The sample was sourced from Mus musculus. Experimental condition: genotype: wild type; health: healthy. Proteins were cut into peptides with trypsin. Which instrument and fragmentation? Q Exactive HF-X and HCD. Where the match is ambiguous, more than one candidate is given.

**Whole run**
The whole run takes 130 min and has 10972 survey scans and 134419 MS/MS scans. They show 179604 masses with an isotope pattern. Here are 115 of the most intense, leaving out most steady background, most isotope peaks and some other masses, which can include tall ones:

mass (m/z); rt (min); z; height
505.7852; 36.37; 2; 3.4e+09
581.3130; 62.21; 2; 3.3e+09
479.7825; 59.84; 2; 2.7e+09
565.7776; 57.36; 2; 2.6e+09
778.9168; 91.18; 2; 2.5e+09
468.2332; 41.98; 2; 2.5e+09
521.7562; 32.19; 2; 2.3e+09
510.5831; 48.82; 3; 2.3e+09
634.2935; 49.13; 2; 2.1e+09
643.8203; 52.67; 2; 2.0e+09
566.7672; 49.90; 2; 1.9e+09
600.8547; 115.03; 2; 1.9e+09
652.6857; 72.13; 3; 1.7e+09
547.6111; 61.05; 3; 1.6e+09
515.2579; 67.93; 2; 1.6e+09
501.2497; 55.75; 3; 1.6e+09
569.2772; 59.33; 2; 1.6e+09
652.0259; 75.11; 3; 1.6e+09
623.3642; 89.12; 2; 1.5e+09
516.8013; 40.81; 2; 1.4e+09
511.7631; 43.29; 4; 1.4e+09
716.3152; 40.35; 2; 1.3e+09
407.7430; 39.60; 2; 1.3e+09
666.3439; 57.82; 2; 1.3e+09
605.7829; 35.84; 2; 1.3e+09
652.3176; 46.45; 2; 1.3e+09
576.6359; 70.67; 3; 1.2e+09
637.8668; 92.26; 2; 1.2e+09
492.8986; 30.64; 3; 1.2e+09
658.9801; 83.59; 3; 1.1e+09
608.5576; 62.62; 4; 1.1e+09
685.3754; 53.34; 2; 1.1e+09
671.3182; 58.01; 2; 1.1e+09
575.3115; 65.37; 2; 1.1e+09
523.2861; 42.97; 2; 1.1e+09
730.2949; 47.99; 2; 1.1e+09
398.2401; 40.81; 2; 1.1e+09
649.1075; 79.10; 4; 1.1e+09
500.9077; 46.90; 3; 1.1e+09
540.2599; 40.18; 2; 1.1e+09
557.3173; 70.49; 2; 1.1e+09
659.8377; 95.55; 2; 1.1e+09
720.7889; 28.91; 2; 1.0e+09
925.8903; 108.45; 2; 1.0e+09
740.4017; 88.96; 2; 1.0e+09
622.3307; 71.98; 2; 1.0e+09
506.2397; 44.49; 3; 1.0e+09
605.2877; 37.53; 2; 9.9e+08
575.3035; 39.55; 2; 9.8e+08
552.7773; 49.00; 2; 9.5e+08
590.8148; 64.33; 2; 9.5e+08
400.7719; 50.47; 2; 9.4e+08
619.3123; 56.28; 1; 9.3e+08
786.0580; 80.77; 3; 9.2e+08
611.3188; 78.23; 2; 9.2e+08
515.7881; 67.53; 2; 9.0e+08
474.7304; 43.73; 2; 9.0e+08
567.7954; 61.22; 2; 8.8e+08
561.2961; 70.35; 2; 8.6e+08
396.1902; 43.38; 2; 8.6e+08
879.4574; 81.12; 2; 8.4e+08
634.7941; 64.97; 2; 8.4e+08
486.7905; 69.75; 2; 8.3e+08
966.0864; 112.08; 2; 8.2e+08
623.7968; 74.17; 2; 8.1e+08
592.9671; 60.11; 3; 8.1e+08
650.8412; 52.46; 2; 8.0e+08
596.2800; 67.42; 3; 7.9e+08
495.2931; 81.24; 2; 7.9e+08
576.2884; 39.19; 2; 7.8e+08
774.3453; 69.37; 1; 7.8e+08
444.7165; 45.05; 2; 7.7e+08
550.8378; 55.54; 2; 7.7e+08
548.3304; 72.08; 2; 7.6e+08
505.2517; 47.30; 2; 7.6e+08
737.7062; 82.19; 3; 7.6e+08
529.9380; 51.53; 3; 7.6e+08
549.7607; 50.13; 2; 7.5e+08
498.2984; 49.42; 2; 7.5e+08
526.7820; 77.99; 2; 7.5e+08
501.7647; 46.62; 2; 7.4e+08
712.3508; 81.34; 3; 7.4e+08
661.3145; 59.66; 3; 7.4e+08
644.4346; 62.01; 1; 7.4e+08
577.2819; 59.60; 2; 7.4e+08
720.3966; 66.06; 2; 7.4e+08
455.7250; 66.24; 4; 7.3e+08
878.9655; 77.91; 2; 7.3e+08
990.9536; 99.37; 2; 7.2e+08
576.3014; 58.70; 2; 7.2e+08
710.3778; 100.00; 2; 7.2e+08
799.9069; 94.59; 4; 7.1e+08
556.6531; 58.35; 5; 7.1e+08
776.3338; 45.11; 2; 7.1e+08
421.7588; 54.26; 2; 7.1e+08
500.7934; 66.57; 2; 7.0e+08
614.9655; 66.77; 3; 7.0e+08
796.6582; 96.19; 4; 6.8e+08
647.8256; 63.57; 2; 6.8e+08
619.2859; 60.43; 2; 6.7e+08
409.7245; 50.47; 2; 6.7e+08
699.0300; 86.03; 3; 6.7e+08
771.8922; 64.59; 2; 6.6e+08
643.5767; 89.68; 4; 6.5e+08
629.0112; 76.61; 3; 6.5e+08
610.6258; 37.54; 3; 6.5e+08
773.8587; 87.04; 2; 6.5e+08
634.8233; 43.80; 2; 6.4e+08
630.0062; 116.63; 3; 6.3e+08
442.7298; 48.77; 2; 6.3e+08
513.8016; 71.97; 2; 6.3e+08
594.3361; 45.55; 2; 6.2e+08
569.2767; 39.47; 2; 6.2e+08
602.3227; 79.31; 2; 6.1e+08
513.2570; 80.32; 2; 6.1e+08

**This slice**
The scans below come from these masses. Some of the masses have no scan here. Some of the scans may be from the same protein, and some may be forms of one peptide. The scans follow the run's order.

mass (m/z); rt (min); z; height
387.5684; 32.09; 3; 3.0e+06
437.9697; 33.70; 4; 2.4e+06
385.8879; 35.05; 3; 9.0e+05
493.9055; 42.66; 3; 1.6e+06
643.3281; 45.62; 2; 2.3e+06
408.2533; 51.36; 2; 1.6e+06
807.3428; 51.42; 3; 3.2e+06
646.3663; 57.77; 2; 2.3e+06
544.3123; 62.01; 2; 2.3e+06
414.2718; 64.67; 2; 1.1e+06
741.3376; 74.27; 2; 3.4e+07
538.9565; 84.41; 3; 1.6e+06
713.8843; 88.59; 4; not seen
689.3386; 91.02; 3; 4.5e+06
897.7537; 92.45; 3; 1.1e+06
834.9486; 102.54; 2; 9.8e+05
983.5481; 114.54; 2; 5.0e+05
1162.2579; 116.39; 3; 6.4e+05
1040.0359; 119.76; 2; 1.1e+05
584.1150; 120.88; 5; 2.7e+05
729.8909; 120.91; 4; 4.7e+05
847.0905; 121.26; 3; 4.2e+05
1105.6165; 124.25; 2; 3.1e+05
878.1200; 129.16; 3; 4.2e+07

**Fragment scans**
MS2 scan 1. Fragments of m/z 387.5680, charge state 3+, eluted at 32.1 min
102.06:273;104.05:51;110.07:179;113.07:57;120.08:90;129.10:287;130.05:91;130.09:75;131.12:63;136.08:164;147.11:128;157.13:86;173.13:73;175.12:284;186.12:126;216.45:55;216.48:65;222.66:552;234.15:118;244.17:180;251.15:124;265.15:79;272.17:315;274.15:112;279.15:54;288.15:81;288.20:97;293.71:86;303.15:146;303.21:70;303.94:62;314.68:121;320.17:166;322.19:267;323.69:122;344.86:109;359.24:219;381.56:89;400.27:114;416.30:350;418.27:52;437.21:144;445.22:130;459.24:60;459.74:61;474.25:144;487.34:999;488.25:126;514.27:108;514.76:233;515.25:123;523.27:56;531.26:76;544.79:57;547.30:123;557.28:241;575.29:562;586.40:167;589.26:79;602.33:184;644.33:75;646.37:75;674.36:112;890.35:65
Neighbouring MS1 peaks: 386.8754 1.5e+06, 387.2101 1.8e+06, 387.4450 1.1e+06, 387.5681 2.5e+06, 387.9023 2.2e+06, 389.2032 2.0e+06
Plausible peptides:
1. VDNFVVALKR	0.90
Protein: Guanine nucleotide exchange factor subunit RIC1 (Ric1, Q69ZJ7)
Matched peaks: imm(F) (120.08), y1 (175.12), y4^2 (244.17), y5^2 (293.71), y2 (303.21), precursor-H2O^3 (381.56), y3 (416.30), y4 (487.34), y5 (586.40)

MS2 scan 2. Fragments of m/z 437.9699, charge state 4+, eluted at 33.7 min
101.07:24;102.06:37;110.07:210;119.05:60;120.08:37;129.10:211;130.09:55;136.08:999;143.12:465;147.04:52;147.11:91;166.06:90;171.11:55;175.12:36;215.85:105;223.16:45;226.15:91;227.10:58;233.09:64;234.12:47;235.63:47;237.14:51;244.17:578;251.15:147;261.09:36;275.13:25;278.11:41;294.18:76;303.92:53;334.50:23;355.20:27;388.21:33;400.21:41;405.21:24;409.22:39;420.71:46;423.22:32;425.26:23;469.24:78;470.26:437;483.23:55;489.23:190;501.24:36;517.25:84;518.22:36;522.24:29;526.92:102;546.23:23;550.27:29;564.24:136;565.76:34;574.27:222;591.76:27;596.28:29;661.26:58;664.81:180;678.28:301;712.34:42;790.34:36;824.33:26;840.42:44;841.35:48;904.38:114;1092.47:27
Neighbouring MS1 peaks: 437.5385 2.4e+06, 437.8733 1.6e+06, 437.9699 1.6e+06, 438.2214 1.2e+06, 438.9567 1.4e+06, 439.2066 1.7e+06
Plausible peptides:
1. GIIHHVC(+57.02)DEHKEFK	0.99
Protein: DEP domain-containing mTOR-interacting protein (Deptor, Q570Y9)
Matched peaks: imm(E) (102.06), imm(H) (110.07), imm(F) (120.08), y1-H2O (129.10), y1-NH3 (130.09), a2 (143.12), y1 (147.11), b2 (171.11), y2 (294.18), IHH internal (388.21), b7-H2O^2 (400.21), y3-H2O (405.21), b7^2 (409.22), y3 (423.22), y11^3 (489.23), b9-H2O^2 (522.24), y12^3 (526.92), y9^2 (596.28), y10^2 (664.81), y8 (1092.47)

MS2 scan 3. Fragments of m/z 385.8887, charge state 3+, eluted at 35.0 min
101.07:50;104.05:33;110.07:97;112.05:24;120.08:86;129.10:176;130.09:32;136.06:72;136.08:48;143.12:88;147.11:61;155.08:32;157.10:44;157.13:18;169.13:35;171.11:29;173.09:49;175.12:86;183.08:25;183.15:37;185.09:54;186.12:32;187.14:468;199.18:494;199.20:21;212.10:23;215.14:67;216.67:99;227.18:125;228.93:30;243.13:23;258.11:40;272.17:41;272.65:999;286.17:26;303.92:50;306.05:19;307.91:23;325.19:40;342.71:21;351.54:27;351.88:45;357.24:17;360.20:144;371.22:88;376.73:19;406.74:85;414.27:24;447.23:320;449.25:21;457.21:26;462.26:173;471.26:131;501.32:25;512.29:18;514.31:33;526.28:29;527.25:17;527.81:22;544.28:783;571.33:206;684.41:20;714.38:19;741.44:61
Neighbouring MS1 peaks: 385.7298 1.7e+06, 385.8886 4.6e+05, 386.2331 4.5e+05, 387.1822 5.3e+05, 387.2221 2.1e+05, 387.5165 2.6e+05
Plausible peptides:
1. TIEAGIGKNPR	0.99
Protein: Rho GTPase-activating protein 5 (Arhgap5, P97393)
Matched peaks: y1 (175.12), a2 (187.14), b2 (215.14), EAG internal (258.11), y2 (272.17), y5^2 (286.17), y6^2 (342.71), y7^2 (371.22), y8^2 (406.74), y9-H2O^2 (462.26), y9^2 (471.26), y4 (514.31), y10^2 (527.81), y5 (571.33), y6 (684.41), y7 (741.44)

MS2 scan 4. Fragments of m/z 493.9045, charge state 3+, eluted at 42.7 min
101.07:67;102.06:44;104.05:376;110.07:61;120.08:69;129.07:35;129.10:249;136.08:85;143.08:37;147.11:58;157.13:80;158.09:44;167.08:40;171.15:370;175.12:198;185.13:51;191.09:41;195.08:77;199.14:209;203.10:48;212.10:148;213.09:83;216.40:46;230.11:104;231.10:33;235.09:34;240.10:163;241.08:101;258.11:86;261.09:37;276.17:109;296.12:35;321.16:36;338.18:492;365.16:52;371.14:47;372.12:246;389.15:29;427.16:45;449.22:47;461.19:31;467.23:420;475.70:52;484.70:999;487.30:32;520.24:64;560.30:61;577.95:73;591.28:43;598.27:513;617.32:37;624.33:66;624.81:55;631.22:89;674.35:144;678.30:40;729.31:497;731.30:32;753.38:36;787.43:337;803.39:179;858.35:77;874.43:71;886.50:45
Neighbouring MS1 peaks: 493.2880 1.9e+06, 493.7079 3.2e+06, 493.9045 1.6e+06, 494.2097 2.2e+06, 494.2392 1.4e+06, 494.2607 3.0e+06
Plausible peptides:
1. TEKVDLDSAEDTR at M+1	0.75
Protein: DENN domain-containing protein 4C (Dennd4c, A6H8H2), if the peptide is right
Matched peaks: imm(E) (102.06), y1-NH3 (158.09), y1 (175.12), a2 (203.10), b2-H2O (213.09), b2 (231.10), y2 (276.17), y4 (520.24), y5 (591.28), y11^2 (624.81), y6 (678.30)

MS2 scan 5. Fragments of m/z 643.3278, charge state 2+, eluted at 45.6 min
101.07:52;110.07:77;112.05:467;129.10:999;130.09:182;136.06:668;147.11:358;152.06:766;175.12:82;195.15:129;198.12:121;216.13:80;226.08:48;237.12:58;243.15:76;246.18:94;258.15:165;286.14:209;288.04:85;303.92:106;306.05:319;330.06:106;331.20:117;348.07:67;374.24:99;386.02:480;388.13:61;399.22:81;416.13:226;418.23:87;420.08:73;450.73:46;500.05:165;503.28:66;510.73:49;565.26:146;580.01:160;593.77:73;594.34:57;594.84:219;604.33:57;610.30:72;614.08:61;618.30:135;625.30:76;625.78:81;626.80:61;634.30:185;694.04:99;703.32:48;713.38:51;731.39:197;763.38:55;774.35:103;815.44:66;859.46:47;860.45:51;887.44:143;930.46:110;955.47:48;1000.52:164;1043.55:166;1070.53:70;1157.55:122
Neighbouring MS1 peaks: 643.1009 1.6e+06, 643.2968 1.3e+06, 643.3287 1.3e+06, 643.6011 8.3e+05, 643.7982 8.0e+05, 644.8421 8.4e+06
Plausible peptides:
1. KSTSFMSVSPSK	0.90
Protein: DEP domain-containing mTOR-interacting protein (Deptor, Q570Y9)
Matched peaks: y1-H2O (129.10), y1-NH3 (130.09), y1 (147.11), b2-H2O (198.12), b2 (216.13), y3 (331.20), y4 (418.23), y6 (604.33), b9 (955.47), y10 (1070.53), y11 (1157.55)

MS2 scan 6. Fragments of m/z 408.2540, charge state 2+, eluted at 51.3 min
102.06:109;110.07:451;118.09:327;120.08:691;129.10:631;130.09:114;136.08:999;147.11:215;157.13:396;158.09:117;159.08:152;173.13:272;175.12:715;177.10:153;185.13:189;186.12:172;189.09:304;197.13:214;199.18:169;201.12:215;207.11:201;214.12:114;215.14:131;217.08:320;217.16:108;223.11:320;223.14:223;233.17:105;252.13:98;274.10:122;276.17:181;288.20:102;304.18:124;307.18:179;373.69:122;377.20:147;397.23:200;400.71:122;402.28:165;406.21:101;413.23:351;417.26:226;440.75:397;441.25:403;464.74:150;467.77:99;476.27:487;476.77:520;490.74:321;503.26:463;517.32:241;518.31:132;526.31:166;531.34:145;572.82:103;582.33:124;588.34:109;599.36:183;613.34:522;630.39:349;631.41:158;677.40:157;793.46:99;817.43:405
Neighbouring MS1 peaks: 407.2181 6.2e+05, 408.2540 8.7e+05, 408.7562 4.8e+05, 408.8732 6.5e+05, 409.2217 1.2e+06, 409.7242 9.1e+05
Plausible peptides:
1. GKTVVNVV	0.90
Protein: NAD(P)H oxidoreductase RTN4IP1, mitochondrial (Rtn4ip1, Q924D0)
Matched peaks: y1 (118.09), b2 (186.12), y2 (217.16), b6-NH3 (582.33), b6 (599.36), y6-NH3 (613.34)

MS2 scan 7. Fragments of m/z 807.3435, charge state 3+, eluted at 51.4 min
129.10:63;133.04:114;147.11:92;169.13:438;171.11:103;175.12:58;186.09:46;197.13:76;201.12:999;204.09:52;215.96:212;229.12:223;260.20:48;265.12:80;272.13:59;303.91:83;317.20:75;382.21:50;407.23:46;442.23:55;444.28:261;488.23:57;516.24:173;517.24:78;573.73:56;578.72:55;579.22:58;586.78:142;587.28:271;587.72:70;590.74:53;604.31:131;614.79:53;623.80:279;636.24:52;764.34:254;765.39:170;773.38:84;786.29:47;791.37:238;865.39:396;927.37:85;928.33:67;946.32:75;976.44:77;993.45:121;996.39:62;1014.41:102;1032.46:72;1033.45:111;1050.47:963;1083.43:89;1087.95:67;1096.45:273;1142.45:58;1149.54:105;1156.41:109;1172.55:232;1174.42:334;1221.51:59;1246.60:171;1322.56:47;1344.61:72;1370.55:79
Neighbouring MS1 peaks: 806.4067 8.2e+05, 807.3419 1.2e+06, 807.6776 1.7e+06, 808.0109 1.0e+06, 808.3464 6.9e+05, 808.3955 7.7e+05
Plausible peptides:
1. DIGC(+57.02)DQHTSC(+57.02)PVGQTC(+57.02)C(+57.02)PSLK	0.99
Protein: Progranulin (Grn, P28798)
Matched peaks: y1-H2O (129.10), imm(C(cam)) (133.04), y1 (147.11), PV-CO internal (169.13), IG internal (171.11), GQ internal (186.09), PV internal (197.13), a2 (201.12), b2 (229.12), y2 (260.20), PVGQ internal (382.21), y4 (444.28), y8-H2O^2 (488.23), b10-H2O^2 (578.72), b10-H2O^2 isotope (579.22), y5-NH3 (587.28), b10^2 (587.72), y5 (604.31), y11-H2O^2 (614.79), y11^2 (623.80), b11^2 (636.24), y6 (764.34), y7 (865.39), b8 (927.37), y8 (993.45), b9-H2O (996.39), b9 (1014.41), y9-H2O (1032.46), y9-NH3 (1033.45), y9 (1050.47), y19-NH3^2 (1087.95), y19^2 (1096.45), y10 (1149.54), b10-H2O (1156.41), b10 (1174.42), y11 (1246.60), b12 (1370.55)

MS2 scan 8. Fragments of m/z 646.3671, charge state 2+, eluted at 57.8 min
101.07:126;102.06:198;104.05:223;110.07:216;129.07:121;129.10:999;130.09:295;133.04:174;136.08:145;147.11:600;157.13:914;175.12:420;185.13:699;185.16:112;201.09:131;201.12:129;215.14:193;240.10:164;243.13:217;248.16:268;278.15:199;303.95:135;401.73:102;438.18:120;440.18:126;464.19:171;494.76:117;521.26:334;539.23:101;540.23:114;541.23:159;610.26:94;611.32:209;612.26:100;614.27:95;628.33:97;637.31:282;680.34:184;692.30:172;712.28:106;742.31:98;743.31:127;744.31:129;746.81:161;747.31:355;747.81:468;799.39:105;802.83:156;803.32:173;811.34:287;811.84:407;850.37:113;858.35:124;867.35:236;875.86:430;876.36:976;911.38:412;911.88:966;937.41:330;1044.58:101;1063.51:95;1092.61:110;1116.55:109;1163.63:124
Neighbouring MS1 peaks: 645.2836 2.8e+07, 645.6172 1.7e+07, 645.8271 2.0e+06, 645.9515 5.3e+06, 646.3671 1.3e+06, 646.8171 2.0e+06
Plausible peptides:
1. KAVEQFVLETK	0.90
Protein: Rab15 effector protein (Rep15, Q9D7T1)
Matched peaks: imm(Q) (101.07), imm(E) (102.06), y1-H2O (129.10), y1-NH3 (130.09), y1 (147.11), y2 (248.16), b7^2 (401.73), b9 (1044.58), y9 (1092.61), y10 (1163.63)

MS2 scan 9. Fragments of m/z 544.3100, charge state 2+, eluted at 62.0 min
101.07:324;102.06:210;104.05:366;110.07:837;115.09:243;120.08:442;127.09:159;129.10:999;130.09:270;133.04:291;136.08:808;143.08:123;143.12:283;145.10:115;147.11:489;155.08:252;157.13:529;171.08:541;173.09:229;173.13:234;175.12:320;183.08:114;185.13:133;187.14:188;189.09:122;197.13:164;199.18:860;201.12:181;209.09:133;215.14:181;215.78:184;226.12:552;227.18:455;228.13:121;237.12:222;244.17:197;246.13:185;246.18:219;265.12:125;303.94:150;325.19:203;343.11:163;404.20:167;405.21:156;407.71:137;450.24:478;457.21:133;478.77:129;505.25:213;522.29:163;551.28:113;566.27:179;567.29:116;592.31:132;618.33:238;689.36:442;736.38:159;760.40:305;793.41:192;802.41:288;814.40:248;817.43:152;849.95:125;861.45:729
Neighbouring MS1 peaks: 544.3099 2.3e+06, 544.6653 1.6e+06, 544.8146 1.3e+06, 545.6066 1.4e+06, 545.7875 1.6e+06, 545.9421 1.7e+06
Plausible peptides:
1. ILTAALTC(+57.02)PK	0.90
Protein: DENN domain-containing protein 4C (Dennd4c, A6H8H2)
Matched peaks: y1-H2O (129.10), y1-NH3 (130.09), imm(C(cam)) (133.04), y1 (147.11), a2 (199.18), b2 (227.18), y2 (244.17), y3 (404.20), y9-H2O^2 (478.77), y4 (505.25), y5 (618.33), y6 (689.36), y7 (760.40), y8 (861.45)

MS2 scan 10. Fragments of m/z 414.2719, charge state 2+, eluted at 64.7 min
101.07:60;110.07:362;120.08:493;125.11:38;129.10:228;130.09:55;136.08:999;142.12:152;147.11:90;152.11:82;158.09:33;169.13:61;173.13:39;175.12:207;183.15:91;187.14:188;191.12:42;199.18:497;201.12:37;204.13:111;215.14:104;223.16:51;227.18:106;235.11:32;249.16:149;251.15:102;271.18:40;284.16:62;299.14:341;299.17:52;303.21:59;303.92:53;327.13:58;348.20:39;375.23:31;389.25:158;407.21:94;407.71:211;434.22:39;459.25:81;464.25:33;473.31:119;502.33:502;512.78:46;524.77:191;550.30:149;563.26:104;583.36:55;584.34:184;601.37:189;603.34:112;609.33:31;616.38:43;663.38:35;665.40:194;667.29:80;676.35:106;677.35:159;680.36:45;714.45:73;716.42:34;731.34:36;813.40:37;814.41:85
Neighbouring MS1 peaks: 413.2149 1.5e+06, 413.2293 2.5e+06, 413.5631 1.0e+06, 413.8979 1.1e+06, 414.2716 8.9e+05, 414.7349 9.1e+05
Plausible peptides:
1. LLQGLVGK	0.99
Protein: Secretin (Sct, Q08535)
Matched peaks: imm(Q) (101.07), y1-H2O (129.10), y1-NH3 (130.09), y1 (147.11), a2 (199.18), y2 (204.13), b2 (227.18), y3 (303.21), y5 (473.31), y6-NH3 (584.34), y6 (601.37), y7 (714.45)

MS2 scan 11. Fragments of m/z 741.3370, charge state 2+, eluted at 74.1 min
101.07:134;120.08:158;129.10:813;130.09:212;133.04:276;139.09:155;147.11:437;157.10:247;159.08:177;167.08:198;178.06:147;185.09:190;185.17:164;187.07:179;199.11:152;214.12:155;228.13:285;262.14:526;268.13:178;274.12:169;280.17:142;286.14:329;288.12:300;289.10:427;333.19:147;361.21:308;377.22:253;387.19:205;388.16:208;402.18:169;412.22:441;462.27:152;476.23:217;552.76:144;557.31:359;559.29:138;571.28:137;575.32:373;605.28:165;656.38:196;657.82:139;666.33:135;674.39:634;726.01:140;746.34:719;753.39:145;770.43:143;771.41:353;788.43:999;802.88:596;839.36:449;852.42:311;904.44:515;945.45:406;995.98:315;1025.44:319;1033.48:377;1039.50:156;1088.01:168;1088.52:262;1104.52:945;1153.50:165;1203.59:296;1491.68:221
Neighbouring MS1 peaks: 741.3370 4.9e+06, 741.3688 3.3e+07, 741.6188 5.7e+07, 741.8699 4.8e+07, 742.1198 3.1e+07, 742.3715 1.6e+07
Plausible peptides:
1. LNTGAWGC(+57.02)C(+57.02)PFAK	0.90
Protein: Progranulin (Grn, P28798)
Matched peaks: imm(F) (120.08), y1-H2O (129.10), y1-NH3 (130.09), imm(C(cam)) (133.04), y1 (147.11), b2 (228.13), y4 (462.27), y5-NH3 (605.28), y7 (839.36), y8 (1025.44), y10 (1153.50)
Probably mixed in: KTFPTVNPSTGEVIC(+57.02)QVAEGNKEDVDK (4+, m/z 741.37): y2 (262.14), y3 (361.21), b3 (377.22), y4 (476.23), b5 (575.32), b6 (674.39), b7 (788.43), y8 (904.44), y9 (1033.48), y10 (1104.52), y11 (1203.59), y13 (1491.68)

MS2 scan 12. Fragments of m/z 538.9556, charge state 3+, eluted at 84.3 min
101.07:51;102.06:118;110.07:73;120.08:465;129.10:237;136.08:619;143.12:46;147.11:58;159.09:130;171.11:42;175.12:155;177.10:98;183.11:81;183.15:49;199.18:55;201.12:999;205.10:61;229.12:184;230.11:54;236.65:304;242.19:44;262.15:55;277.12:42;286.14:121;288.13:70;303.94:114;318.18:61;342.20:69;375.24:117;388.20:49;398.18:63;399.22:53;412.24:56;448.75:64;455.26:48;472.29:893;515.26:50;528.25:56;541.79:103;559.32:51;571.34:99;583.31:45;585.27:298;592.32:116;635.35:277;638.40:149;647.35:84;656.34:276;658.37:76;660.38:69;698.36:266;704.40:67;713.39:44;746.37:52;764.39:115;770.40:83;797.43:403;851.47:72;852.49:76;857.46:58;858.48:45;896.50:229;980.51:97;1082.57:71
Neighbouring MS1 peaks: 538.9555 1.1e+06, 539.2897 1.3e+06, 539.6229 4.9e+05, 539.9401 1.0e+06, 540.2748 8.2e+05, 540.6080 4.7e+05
Plausible peptides:
1. LKEYLGFEYPLSR	0.99
Protein: Rab15 effector protein (Rep15, Q9D7T1)
Matched peaks: imm(E) (102.06), imm(F) (120.08), imm(Y) (136.08), y1 (175.12), y4^2 (236.65), b2 (242.19), y2 (262.15), y5^2 (318.18), y3 (375.24), y4-NH3 (455.26), y4 (472.29), y5 (635.35), b6 (704.40), y6 (764.39), b7 (851.47), b8 (980.51)

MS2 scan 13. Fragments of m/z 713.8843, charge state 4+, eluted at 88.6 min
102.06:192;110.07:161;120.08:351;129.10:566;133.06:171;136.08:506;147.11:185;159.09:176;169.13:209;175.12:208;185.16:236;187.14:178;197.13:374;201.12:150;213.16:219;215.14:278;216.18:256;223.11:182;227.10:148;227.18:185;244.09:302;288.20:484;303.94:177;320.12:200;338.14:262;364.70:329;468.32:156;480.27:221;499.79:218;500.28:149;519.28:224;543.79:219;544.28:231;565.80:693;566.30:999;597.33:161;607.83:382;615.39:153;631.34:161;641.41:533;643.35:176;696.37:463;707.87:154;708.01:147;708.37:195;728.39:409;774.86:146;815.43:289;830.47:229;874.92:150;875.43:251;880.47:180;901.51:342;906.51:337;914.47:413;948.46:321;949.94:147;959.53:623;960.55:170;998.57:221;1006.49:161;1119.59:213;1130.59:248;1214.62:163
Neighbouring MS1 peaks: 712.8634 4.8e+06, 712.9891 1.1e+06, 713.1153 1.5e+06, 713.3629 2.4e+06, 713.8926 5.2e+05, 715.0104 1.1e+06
Plausible peptides:
1. LTTGNKPITVPLRADFSPESPDLDLR	0.90
Protein: Protein-glucosylgalactosylhydroxylysine glucosidase (Pgghg, Q8BP56)
Matched peaks: imm(E) (102.06), imm(F) (120.08), y1 (175.12), a2 (187.14), b2-H2O (197.13), b2 (215.14), y2 (288.20), y6^2 (364.70), y5 (631.34), y6 (728.39), y7 (815.43), b17^2 (906.51), y16^2 (914.47), y20^2 (1119.59)

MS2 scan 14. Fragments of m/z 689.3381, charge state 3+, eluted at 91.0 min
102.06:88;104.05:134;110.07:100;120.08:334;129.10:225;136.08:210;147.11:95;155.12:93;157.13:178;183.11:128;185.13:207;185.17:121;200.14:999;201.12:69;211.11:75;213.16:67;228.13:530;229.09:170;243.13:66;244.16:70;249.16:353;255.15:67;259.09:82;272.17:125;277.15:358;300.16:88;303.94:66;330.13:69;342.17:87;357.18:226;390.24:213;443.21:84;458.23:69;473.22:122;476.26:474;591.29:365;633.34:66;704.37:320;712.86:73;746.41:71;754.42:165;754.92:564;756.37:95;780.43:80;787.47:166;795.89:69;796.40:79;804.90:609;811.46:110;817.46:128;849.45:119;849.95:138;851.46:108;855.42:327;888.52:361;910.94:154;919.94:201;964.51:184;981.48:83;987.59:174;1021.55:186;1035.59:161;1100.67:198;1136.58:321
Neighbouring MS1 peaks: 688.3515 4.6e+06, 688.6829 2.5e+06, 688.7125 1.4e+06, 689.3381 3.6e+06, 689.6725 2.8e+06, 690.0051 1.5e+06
Plausible peptides:
1. NLETPSC(+57.02)KN(+0.98)GFLLDGFPR	0.99
Protein: Adenylate kinase 2, mitochondrial (Ak2, Q9WTP6)
Matched peaks: imm(E) (102.06), imm(F) (120.08), a2 (200.14), b2-NH3 (211.11), b2 (228.13), LE internal (243.13), y2-NH3 (255.15), y2 (272.17), b3 (357.18), b4 (458.23), PSC(+57.02)K internal (473.22), y4 (476.26), y5 (591.29), y6 (704.37), y12^2 (712.86), y13^2 (756.37), y14-H2O^2 (795.89), y14-H2O^2 isotope (796.40), y14^2 (804.90), y7 (817.46), y15^2 (855.42), y16-H2O^2 (910.94), y16^2 (919.94), y9 (1021.55), y10 (1136.58)

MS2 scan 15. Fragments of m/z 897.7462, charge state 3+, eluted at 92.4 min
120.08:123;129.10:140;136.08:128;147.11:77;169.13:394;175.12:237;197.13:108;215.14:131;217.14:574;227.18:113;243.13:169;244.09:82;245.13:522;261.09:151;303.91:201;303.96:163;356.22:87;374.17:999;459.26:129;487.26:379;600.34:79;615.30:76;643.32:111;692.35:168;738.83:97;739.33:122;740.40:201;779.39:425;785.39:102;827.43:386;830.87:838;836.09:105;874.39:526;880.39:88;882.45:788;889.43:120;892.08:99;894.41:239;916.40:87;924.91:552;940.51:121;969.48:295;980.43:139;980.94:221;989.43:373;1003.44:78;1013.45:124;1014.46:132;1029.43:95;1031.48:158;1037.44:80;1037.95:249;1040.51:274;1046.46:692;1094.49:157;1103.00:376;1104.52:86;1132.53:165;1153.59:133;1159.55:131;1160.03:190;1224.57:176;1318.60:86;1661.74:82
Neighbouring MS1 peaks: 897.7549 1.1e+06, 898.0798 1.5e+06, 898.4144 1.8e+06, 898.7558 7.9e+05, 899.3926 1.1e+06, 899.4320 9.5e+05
Plausible peptides:
1. LMELLNETSPSSQETHDSPFC(+57.02)LR	0.90
Protein: DEP domain-containing mTOR-interacting protein (Deptor, Q570Y9)
Matched peaks: imm(F) (120.08), y1 (175.12), EL-CO internal (215.14), a2 (217.14), LL internal (227.18), EL internal (243.13), NE internal (244.09), b2 (245.13), ME internal (261.09), ELL internal (356.22), b3 (374.17), a4 (459.26), b4 (487.26), b5 (600.34), y5 (692.35), y12^2 (738.83), y12^2 isotope (739.33), y6 (779.39), y14^2 (830.87), y15^2 (874.39), precursor-NH3^3 (892.08), y7 (894.41), y16-NH3^2 (916.40), y16^2 (924.91), y17-H2O^2 (980.43), y17^2 (989.43), y8-NH3 (1014.46), y8 (1031.48), y18-H2O^2 (1037.44), y18-NH3^2 (1037.95), y18^2 (1046.46), y19-NH3^2 (1094.49), y19^2 (1103.00), y9 (1132.53), y20^2 (1159.55)

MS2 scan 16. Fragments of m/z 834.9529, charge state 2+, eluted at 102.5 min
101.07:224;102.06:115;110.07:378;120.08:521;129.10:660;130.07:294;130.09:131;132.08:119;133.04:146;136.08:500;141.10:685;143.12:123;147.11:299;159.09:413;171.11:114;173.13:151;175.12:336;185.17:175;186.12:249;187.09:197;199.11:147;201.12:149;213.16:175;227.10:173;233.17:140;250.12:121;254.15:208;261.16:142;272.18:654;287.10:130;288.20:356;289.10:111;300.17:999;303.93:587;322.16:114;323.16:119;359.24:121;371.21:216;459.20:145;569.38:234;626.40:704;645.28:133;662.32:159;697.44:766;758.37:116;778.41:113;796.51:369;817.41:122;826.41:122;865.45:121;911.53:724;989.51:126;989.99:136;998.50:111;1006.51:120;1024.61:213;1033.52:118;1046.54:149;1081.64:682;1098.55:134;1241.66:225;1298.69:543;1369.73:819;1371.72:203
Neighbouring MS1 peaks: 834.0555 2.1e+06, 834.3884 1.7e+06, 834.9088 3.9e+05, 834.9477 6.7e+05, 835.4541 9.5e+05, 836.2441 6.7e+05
Plausible peptides:
1. LWAGC(+57.02)GLDVAGPLALR	0.99
Protein: Protein-glucosylgalactosylhydroxylysine glucosidase (Pgghg, Q8BP56)
Matched peaks: imm(C(cam)) (133.04), GL-CO internal (143.12), imm(W) (159.09), GL internal (171.11), y1 (175.12), a2 (272.18), y2 (288.20), AGC(+57.02) internal (289.10), b2 (300.17), y3 (359.24), b3 (371.21), y5 (569.38), y6 (626.40), b6 (645.28), y7 (697.44), b7 (758.37), y15^2 (778.41), y8 (796.51), y9 (911.53), y10 (1024.61), y11 (1081.64), y12 (1241.66), y13 (1298.69), y14 (1369.73)

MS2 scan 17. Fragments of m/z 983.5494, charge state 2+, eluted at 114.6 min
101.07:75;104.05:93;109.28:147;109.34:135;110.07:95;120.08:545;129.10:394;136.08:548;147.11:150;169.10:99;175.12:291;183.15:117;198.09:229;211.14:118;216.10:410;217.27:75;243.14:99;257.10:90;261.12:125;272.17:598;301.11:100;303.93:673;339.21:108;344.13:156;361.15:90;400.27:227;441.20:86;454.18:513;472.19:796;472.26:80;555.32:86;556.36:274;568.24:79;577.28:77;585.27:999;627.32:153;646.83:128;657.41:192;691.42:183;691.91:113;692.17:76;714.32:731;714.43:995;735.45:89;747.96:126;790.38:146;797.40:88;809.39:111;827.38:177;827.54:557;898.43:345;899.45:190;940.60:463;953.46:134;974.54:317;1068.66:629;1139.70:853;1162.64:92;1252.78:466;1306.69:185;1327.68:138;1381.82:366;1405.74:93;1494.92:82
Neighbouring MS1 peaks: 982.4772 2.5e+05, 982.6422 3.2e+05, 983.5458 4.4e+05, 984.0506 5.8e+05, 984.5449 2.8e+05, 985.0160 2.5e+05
Plausible peptides:
1. C(+39.99)ISQLELAQLIGTGVKPR	0.75
Protein: Brefeldin A-inhibited guanine nucleotide-exchange protein 1 (Arfgef1, G3X9K3), if the peptide is right
Matched peaks: imm(Q) (101.07), y1 (175.12), SQ-H2O internal (198.09), SQ internal (216.10), LE internal (243.14), b2 (257.10), y2 (272.17), b3 (344.13), y3 (400.27), b4-H2O (454.18), b4 (472.19), y5 (556.36), b5-NH3 (568.24), b5 (585.27), y6 (657.41), y13^2 (691.42), b6 (714.32), y7 (714.43), y14^2 (747.96), b7-H2O (809.39), b8 (898.43), y9 (940.60), precursor-H2O^2 (974.54), y10 (1068.66), y11 (1139.70), y12 (1252.78), y13 (1381.82), y14 (1494.92)

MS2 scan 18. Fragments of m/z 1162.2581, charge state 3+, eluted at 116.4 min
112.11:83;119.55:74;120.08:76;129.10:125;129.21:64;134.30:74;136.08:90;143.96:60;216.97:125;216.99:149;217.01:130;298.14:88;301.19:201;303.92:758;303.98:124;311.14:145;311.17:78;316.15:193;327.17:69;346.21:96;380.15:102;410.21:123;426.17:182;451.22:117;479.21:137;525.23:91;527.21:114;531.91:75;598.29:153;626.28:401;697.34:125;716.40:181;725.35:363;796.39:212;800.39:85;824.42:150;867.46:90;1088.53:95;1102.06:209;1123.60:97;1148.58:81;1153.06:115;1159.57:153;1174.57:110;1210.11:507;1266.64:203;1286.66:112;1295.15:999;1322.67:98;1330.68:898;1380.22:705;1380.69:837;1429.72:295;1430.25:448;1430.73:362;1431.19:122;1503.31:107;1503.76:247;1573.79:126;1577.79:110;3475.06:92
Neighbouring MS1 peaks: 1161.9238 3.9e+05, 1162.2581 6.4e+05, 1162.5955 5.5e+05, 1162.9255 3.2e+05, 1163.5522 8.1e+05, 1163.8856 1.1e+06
Plausible peptides:
1. VTDYFVVAGLTDTSTLLDQEINRTDTNSIGPK at M+1	0.90
Protein: DENN domain-containing protein 4C (Dennd4c, A6H8H2)
Matched peaks: imm(F) (120.08), y1-H2O (129.10), imm(Y) (136.08), b3-H2O (298.14), y3 (301.19), YF internal (311.14), b3 (316.15), FVV internal (346.21), TDY internal (380.15), YFV internal (410.21), DYF internal (426.17), a4 (451.22), b4 (479.21), TDYF internal (527.21), a5 (598.29), b5 (626.28), y7 (716.40), b6 (725.35), b7 (824.42), y20^2 (1102.06), b11-H2O (1148.58), y21^2 (1159.57), y22^2 (1210.11), y23^2 (1266.64), y24-NH3^2 (1286.66), y24^2 (1295.15), y25^2 (1330.68), y26^2 (1380.22), y27^2 (1429.72)

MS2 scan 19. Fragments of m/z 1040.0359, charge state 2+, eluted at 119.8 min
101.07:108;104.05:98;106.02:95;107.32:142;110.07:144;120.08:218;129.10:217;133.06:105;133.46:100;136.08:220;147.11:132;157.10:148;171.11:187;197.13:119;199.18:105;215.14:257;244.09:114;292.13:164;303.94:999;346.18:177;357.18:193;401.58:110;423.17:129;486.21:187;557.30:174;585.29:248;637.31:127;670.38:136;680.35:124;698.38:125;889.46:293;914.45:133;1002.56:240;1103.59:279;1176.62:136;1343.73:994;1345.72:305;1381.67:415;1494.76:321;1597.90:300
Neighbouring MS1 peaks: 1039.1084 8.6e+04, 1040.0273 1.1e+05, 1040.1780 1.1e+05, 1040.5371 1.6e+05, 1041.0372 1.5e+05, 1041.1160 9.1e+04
Plausible peptides:
1. LGADEVIDYTLGSVEEQLK	0.90
Protein: NAD(P)H oxidoreductase RTN4IP1, mitochondrial (Rtn4ip1, Q924D0)
Matched peaks: imm(Q) (101.07), y1-H2O (129.10), imm(Y) (136.08), y1 (147.11), b2 (171.11), GAD internal (244.09), b4 (357.18), b5 (486.21), b6 (585.29), b7-H2O (680.35), b7 (698.38), y8 (889.46), y9 (1002.56), y10 (1103.59), y12 (1381.67), y13 (1494.76)

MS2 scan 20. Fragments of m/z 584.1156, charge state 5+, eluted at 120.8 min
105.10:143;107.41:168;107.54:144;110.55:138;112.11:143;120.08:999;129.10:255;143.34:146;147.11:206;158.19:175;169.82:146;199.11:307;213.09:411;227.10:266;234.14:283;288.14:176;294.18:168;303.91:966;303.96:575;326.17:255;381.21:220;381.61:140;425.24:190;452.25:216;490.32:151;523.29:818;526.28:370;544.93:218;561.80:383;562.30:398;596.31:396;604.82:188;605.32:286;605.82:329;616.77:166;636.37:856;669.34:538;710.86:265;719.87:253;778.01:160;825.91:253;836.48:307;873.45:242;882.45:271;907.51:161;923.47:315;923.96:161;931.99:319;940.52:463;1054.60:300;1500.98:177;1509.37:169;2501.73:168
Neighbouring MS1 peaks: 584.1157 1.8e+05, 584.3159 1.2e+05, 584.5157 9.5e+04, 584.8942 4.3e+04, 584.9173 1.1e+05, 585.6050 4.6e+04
Plausible peptides:
1. KRGIHC(+57.02)AIDASQTPDIVFASILAAFSK	0.99
Protein: Adenylate kinase 2, mitochondrial (Ak2, Q9WTP6)
Matched peaks: imm(F) (120.08), y1-H2O (129.10), y1 (147.11), TP internal (199.11), PD internal (213.09), y2 (234.14), PDI internal (326.17), y3 (381.21), PDIV internal (425.24), y4 (452.25), y5 (523.29), b9^2 (526.28), b10^2 (561.80), b10^2 isotope (562.30), b11-H2O^2 (596.31), b11^2 (605.32), b11^2 isotope (605.82), y6 (636.37), b12^2 (669.34), b13-H2O^2 (710.86), b13^2 (719.87), b15^2 (825.91), y8 (836.48), b16-H2O^2 (873.45), b16^2 (882.45), y9 (907.51), b17-NH3^2 (923.47), b17^2 (931.99), y10 (1054.60)

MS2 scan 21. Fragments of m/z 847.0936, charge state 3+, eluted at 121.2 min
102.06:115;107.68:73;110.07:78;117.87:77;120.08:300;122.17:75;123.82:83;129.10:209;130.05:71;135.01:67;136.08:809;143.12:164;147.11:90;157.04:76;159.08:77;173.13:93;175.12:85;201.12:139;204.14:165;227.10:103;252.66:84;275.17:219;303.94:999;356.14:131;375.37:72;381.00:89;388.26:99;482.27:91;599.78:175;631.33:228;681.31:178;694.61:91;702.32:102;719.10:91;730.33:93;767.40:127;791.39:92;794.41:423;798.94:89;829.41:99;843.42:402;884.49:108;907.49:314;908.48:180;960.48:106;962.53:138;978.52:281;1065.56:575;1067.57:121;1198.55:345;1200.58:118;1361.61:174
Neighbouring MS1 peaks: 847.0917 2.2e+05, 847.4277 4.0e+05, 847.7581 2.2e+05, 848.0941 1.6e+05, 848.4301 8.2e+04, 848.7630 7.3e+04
Plausible peptides:
1. GINDSKDLPEEYLSAIYNEIAGK	0.99
Protein: Brefeldin A-inhibited guanine nucleotide-exchange protein 1 (Arfgef1, G3X9K3)
Matched peaks: imm(E) (102.06), y1-H2O (129.10), imm(Y) (136.08), a2 (143.12), y1 (147.11), SA internal (159.08), LS-CO internal (173.13), LS internal (201.12), y2 (204.14), PE internal (227.10), y3 (275.17), PEE internal (356.14), y4 (388.26), b11^2 (599.78), y6 (631.33), b12^2 (681.31), b7 (730.33), y14-H2O^2 (791.39), y7 (794.41), b8 (843.42), y8 (907.49), y9 (978.52), y10 (1065.56), b11 (1198.55), b12 (1361.61)

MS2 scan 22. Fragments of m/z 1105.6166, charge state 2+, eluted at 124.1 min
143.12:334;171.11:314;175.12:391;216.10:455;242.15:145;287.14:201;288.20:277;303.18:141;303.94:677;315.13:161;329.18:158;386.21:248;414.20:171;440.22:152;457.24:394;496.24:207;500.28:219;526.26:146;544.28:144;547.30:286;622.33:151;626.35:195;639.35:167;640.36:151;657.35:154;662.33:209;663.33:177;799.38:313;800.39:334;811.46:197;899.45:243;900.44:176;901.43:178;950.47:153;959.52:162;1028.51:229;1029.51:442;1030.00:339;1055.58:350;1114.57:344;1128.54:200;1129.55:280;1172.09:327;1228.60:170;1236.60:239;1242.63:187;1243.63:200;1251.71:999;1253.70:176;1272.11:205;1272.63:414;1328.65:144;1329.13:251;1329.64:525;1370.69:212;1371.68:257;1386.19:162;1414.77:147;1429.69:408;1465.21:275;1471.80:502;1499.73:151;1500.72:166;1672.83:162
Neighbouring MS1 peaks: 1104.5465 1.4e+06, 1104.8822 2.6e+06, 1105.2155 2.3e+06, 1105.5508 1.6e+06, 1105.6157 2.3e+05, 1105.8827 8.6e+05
Plausible peptides:
1. QADVVLLGYPVPFPLTPDIR	0.98
Protein: Protein-glucosylgalactosylhydroxylysine glucosidase (Pgghg, Q8BP56)
Matched peaks: y1 (175.12), a3 (287.14), y2 (288.20), b3 (315.13), y3-NH3 (386.21), b4 (414.20), YPVP internal (457.24), b5-NH3 (496.24), y4 (500.28), b6 (626.35), y7 (811.46), b9 (959.52), y9 (1055.58), y11 (1251.71), y12 (1414.77), y13 (1471.80)

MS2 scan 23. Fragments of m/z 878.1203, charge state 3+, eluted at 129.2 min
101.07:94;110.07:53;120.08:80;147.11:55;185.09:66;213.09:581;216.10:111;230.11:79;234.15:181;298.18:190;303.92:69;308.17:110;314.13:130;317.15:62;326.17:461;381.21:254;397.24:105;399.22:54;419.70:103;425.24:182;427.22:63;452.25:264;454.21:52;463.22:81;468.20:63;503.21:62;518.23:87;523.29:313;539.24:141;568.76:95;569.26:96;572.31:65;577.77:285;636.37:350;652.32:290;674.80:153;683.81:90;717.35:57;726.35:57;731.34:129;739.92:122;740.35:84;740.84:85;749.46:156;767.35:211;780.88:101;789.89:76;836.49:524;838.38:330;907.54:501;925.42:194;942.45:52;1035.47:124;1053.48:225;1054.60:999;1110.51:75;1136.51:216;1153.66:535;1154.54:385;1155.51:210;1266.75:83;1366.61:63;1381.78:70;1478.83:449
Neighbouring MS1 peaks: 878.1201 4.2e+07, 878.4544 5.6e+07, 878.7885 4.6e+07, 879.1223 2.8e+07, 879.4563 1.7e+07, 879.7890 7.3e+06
Relative to scan 20, the neutral mass is about 284.20 Da lighter. Shared peaks include scan 20's y1, y2, y3, y4, y5, y6, y8 and y10. Shifted by that mass, divided by the ion's charge: scan 20's b10^2 to 419.70 (b8^2 here), b11^2 to 463.22 (b9^2 here), b13^2 to 577.77 (b11^2 here), b15^2 to 683.81 (b13^2 here), b16^2 to 740.35 (b14^2 here).
Plausible peptides:
1. GIHC(+57.02)AIDASQTPDIVFASILAAFSK	0.99
Protein: Adenylate kinase 2, mitochondrial (Ak2, Q9WTP6)
Matched peaks: imm(Q) (101.07), imm(H) (110.07), imm(F) (120.08), y1 (147.11), PD-CO internal (185.09), PD internal (213.09), SQ internal (216.10), QT internal (230.11), y2 (234.15), b3 (308.17), TPD internal (314.13), SQT internal (317.15), PDI internal (326.17), y3 (381.21), b8^2 (419.70), PDIV internal (425.24), TPDI internal (427.22), y4 (452.25), b9-H2O^2 (454.21), b9^2 (463.22), b4 (468.20), y5 (523.29), b5 (539.24), b11-H2O^2 (568.76), b11-NH3^2 (569.26), PDIVF internal (572.31), b11^2 (577.77), y6 (636.37), b6 (652.32), b13-H2O^2 (674.80), b13^2 (683.81), b14-H2O^2 (731.34), y14^2 (739.92), b14^2 (740.35), y7 (749.46), b7 (767.35), b15-H2O^2 (780.88), b15^2 (789.89), y8 (836.49), b8 (838.38), b9 (925.42), b18^2 (942.45), b10-H2O (1035.47), b10 (1053.48), y10 (1054.60), b11-H2O (1136.51), y11 (1153.66), b11 (1154.54), y12 (1266.75), b13 (1366.61), y13 (1381.78), y14 (1478.83)

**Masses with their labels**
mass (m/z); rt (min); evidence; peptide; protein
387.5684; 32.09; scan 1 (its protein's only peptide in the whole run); VDNFVVALKR; Ric1 (rests on one peptide)
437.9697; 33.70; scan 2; GIIHHVC(+57.02)DEHKEFK; Deptor
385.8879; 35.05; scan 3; TIEAGIGKNPR; Arhgap5
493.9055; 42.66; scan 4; TEKVDLDSAEDTR at M+1 (uncertain); Dennd4c, if the peptide is right
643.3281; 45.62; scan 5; KSTSFMSVSPSK; Deptor
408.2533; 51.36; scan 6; GKTVVNVV; Rtn4ip1
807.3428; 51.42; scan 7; DIGC(+57.02)DQHTSC(+57.02)PVGQTC(+57.02)C(+57.02)PSLK; Grn
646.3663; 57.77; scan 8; KAVEQFVLETK; Rep15
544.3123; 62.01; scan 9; ILTAALTC(+57.02)PK; Dennd4c
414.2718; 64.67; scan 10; LLQGLVGK; Sct
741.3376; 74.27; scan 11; LNTGAWGC(+57.02)C(+57.02)PFAK; Grn
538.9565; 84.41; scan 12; LKEYLGFEYPLSR; Rep15
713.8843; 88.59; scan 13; LTTGNKPITVPLRADFSPESPDLDLR; Pgghg
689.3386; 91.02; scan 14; NLETPSC(+57.02)KN(+0.98)GFLLDGFPR; Ak2
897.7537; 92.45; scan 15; LMELLNETSPSSQETHDSPFC(+57.02)LR; Deptor
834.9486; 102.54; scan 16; LWAGC(+57.02)GLDVAGPLALR; Pgghg
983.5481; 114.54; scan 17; C(+39.99)ISQLELAQLIGTGVKPR (uncertain); Arfgef1, if the peptide is right
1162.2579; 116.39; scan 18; VTDYFVVAGLTDTSTLLDQEINRTDTNSIGPK at M+1; Dennd4c
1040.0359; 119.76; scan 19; LGADEVIDYTLGSVEEQLK; Rtn4ip1
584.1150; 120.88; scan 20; KRGIHC(+57.02)AIDASQTPDIVFASILAAFSK; Ak2
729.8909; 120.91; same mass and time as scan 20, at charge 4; KRGIHC(+57.02)AIDASQTPDIVFASILAAFSK; Ak2
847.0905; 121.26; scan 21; GINDSKDLPEEYLSAIYNEIAGK; Arfgef1
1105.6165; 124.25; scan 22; QADVVLLGYPVPFPLTPDIR; Pgghg
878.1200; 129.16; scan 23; GIHC(+57.02)AIDASQTPDIVFASILAAFSK; Ak2

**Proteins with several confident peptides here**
- Scans 2, 5 and 15: 3 peptides of DEP domain-containing mTOR-interacting protein (Deptor, Q570Y9). These scans cover residues 96-109, 227-249 and 257-268 of its 409 residues.
- Scans 6 and 19: 2 peptides of NAD(P)H oxidoreductase RTN4IP1, mitochondrial (Rtn4ip1, Q924D0). These scans cover residues 247-265 and 389-396 of its 396 residues.
- Scans 7 and 11: 2 peptides of Progranulin (Grn, P28798). These scans cover residues 297-309 and 439-459 of its 589 residues.
- Scans 8 and 12: 2 peptides of Rab15 effector protein (Rep15, Q9D7T1). These scans cover residues 35-47 and 190-200 of its 230 residues.
- Scans 9 and 18: 2 peptides of DENN domain-containing protein 4C (Dennd4c, A6H8H2). These scans cover residues 9-40 and 1076-1085 of its 1906 residues. Scan 4 may belong here too.
- Scans 13, 16 and 22: 3 peptides of Protein-glucosylgalactosylhydroxylysine glucosidase (Pgghg, Q8BP56). These scans cover residues 122-147, 237-252 and 498-517 of its 690 residues.
- Scans 14, 20 and 23: 3 peptides of Adenylate kinase 2, mitochondrial (Ak2, Q9WTP6). These scans cover residues 86-103 and 203-229 of its 239 residues.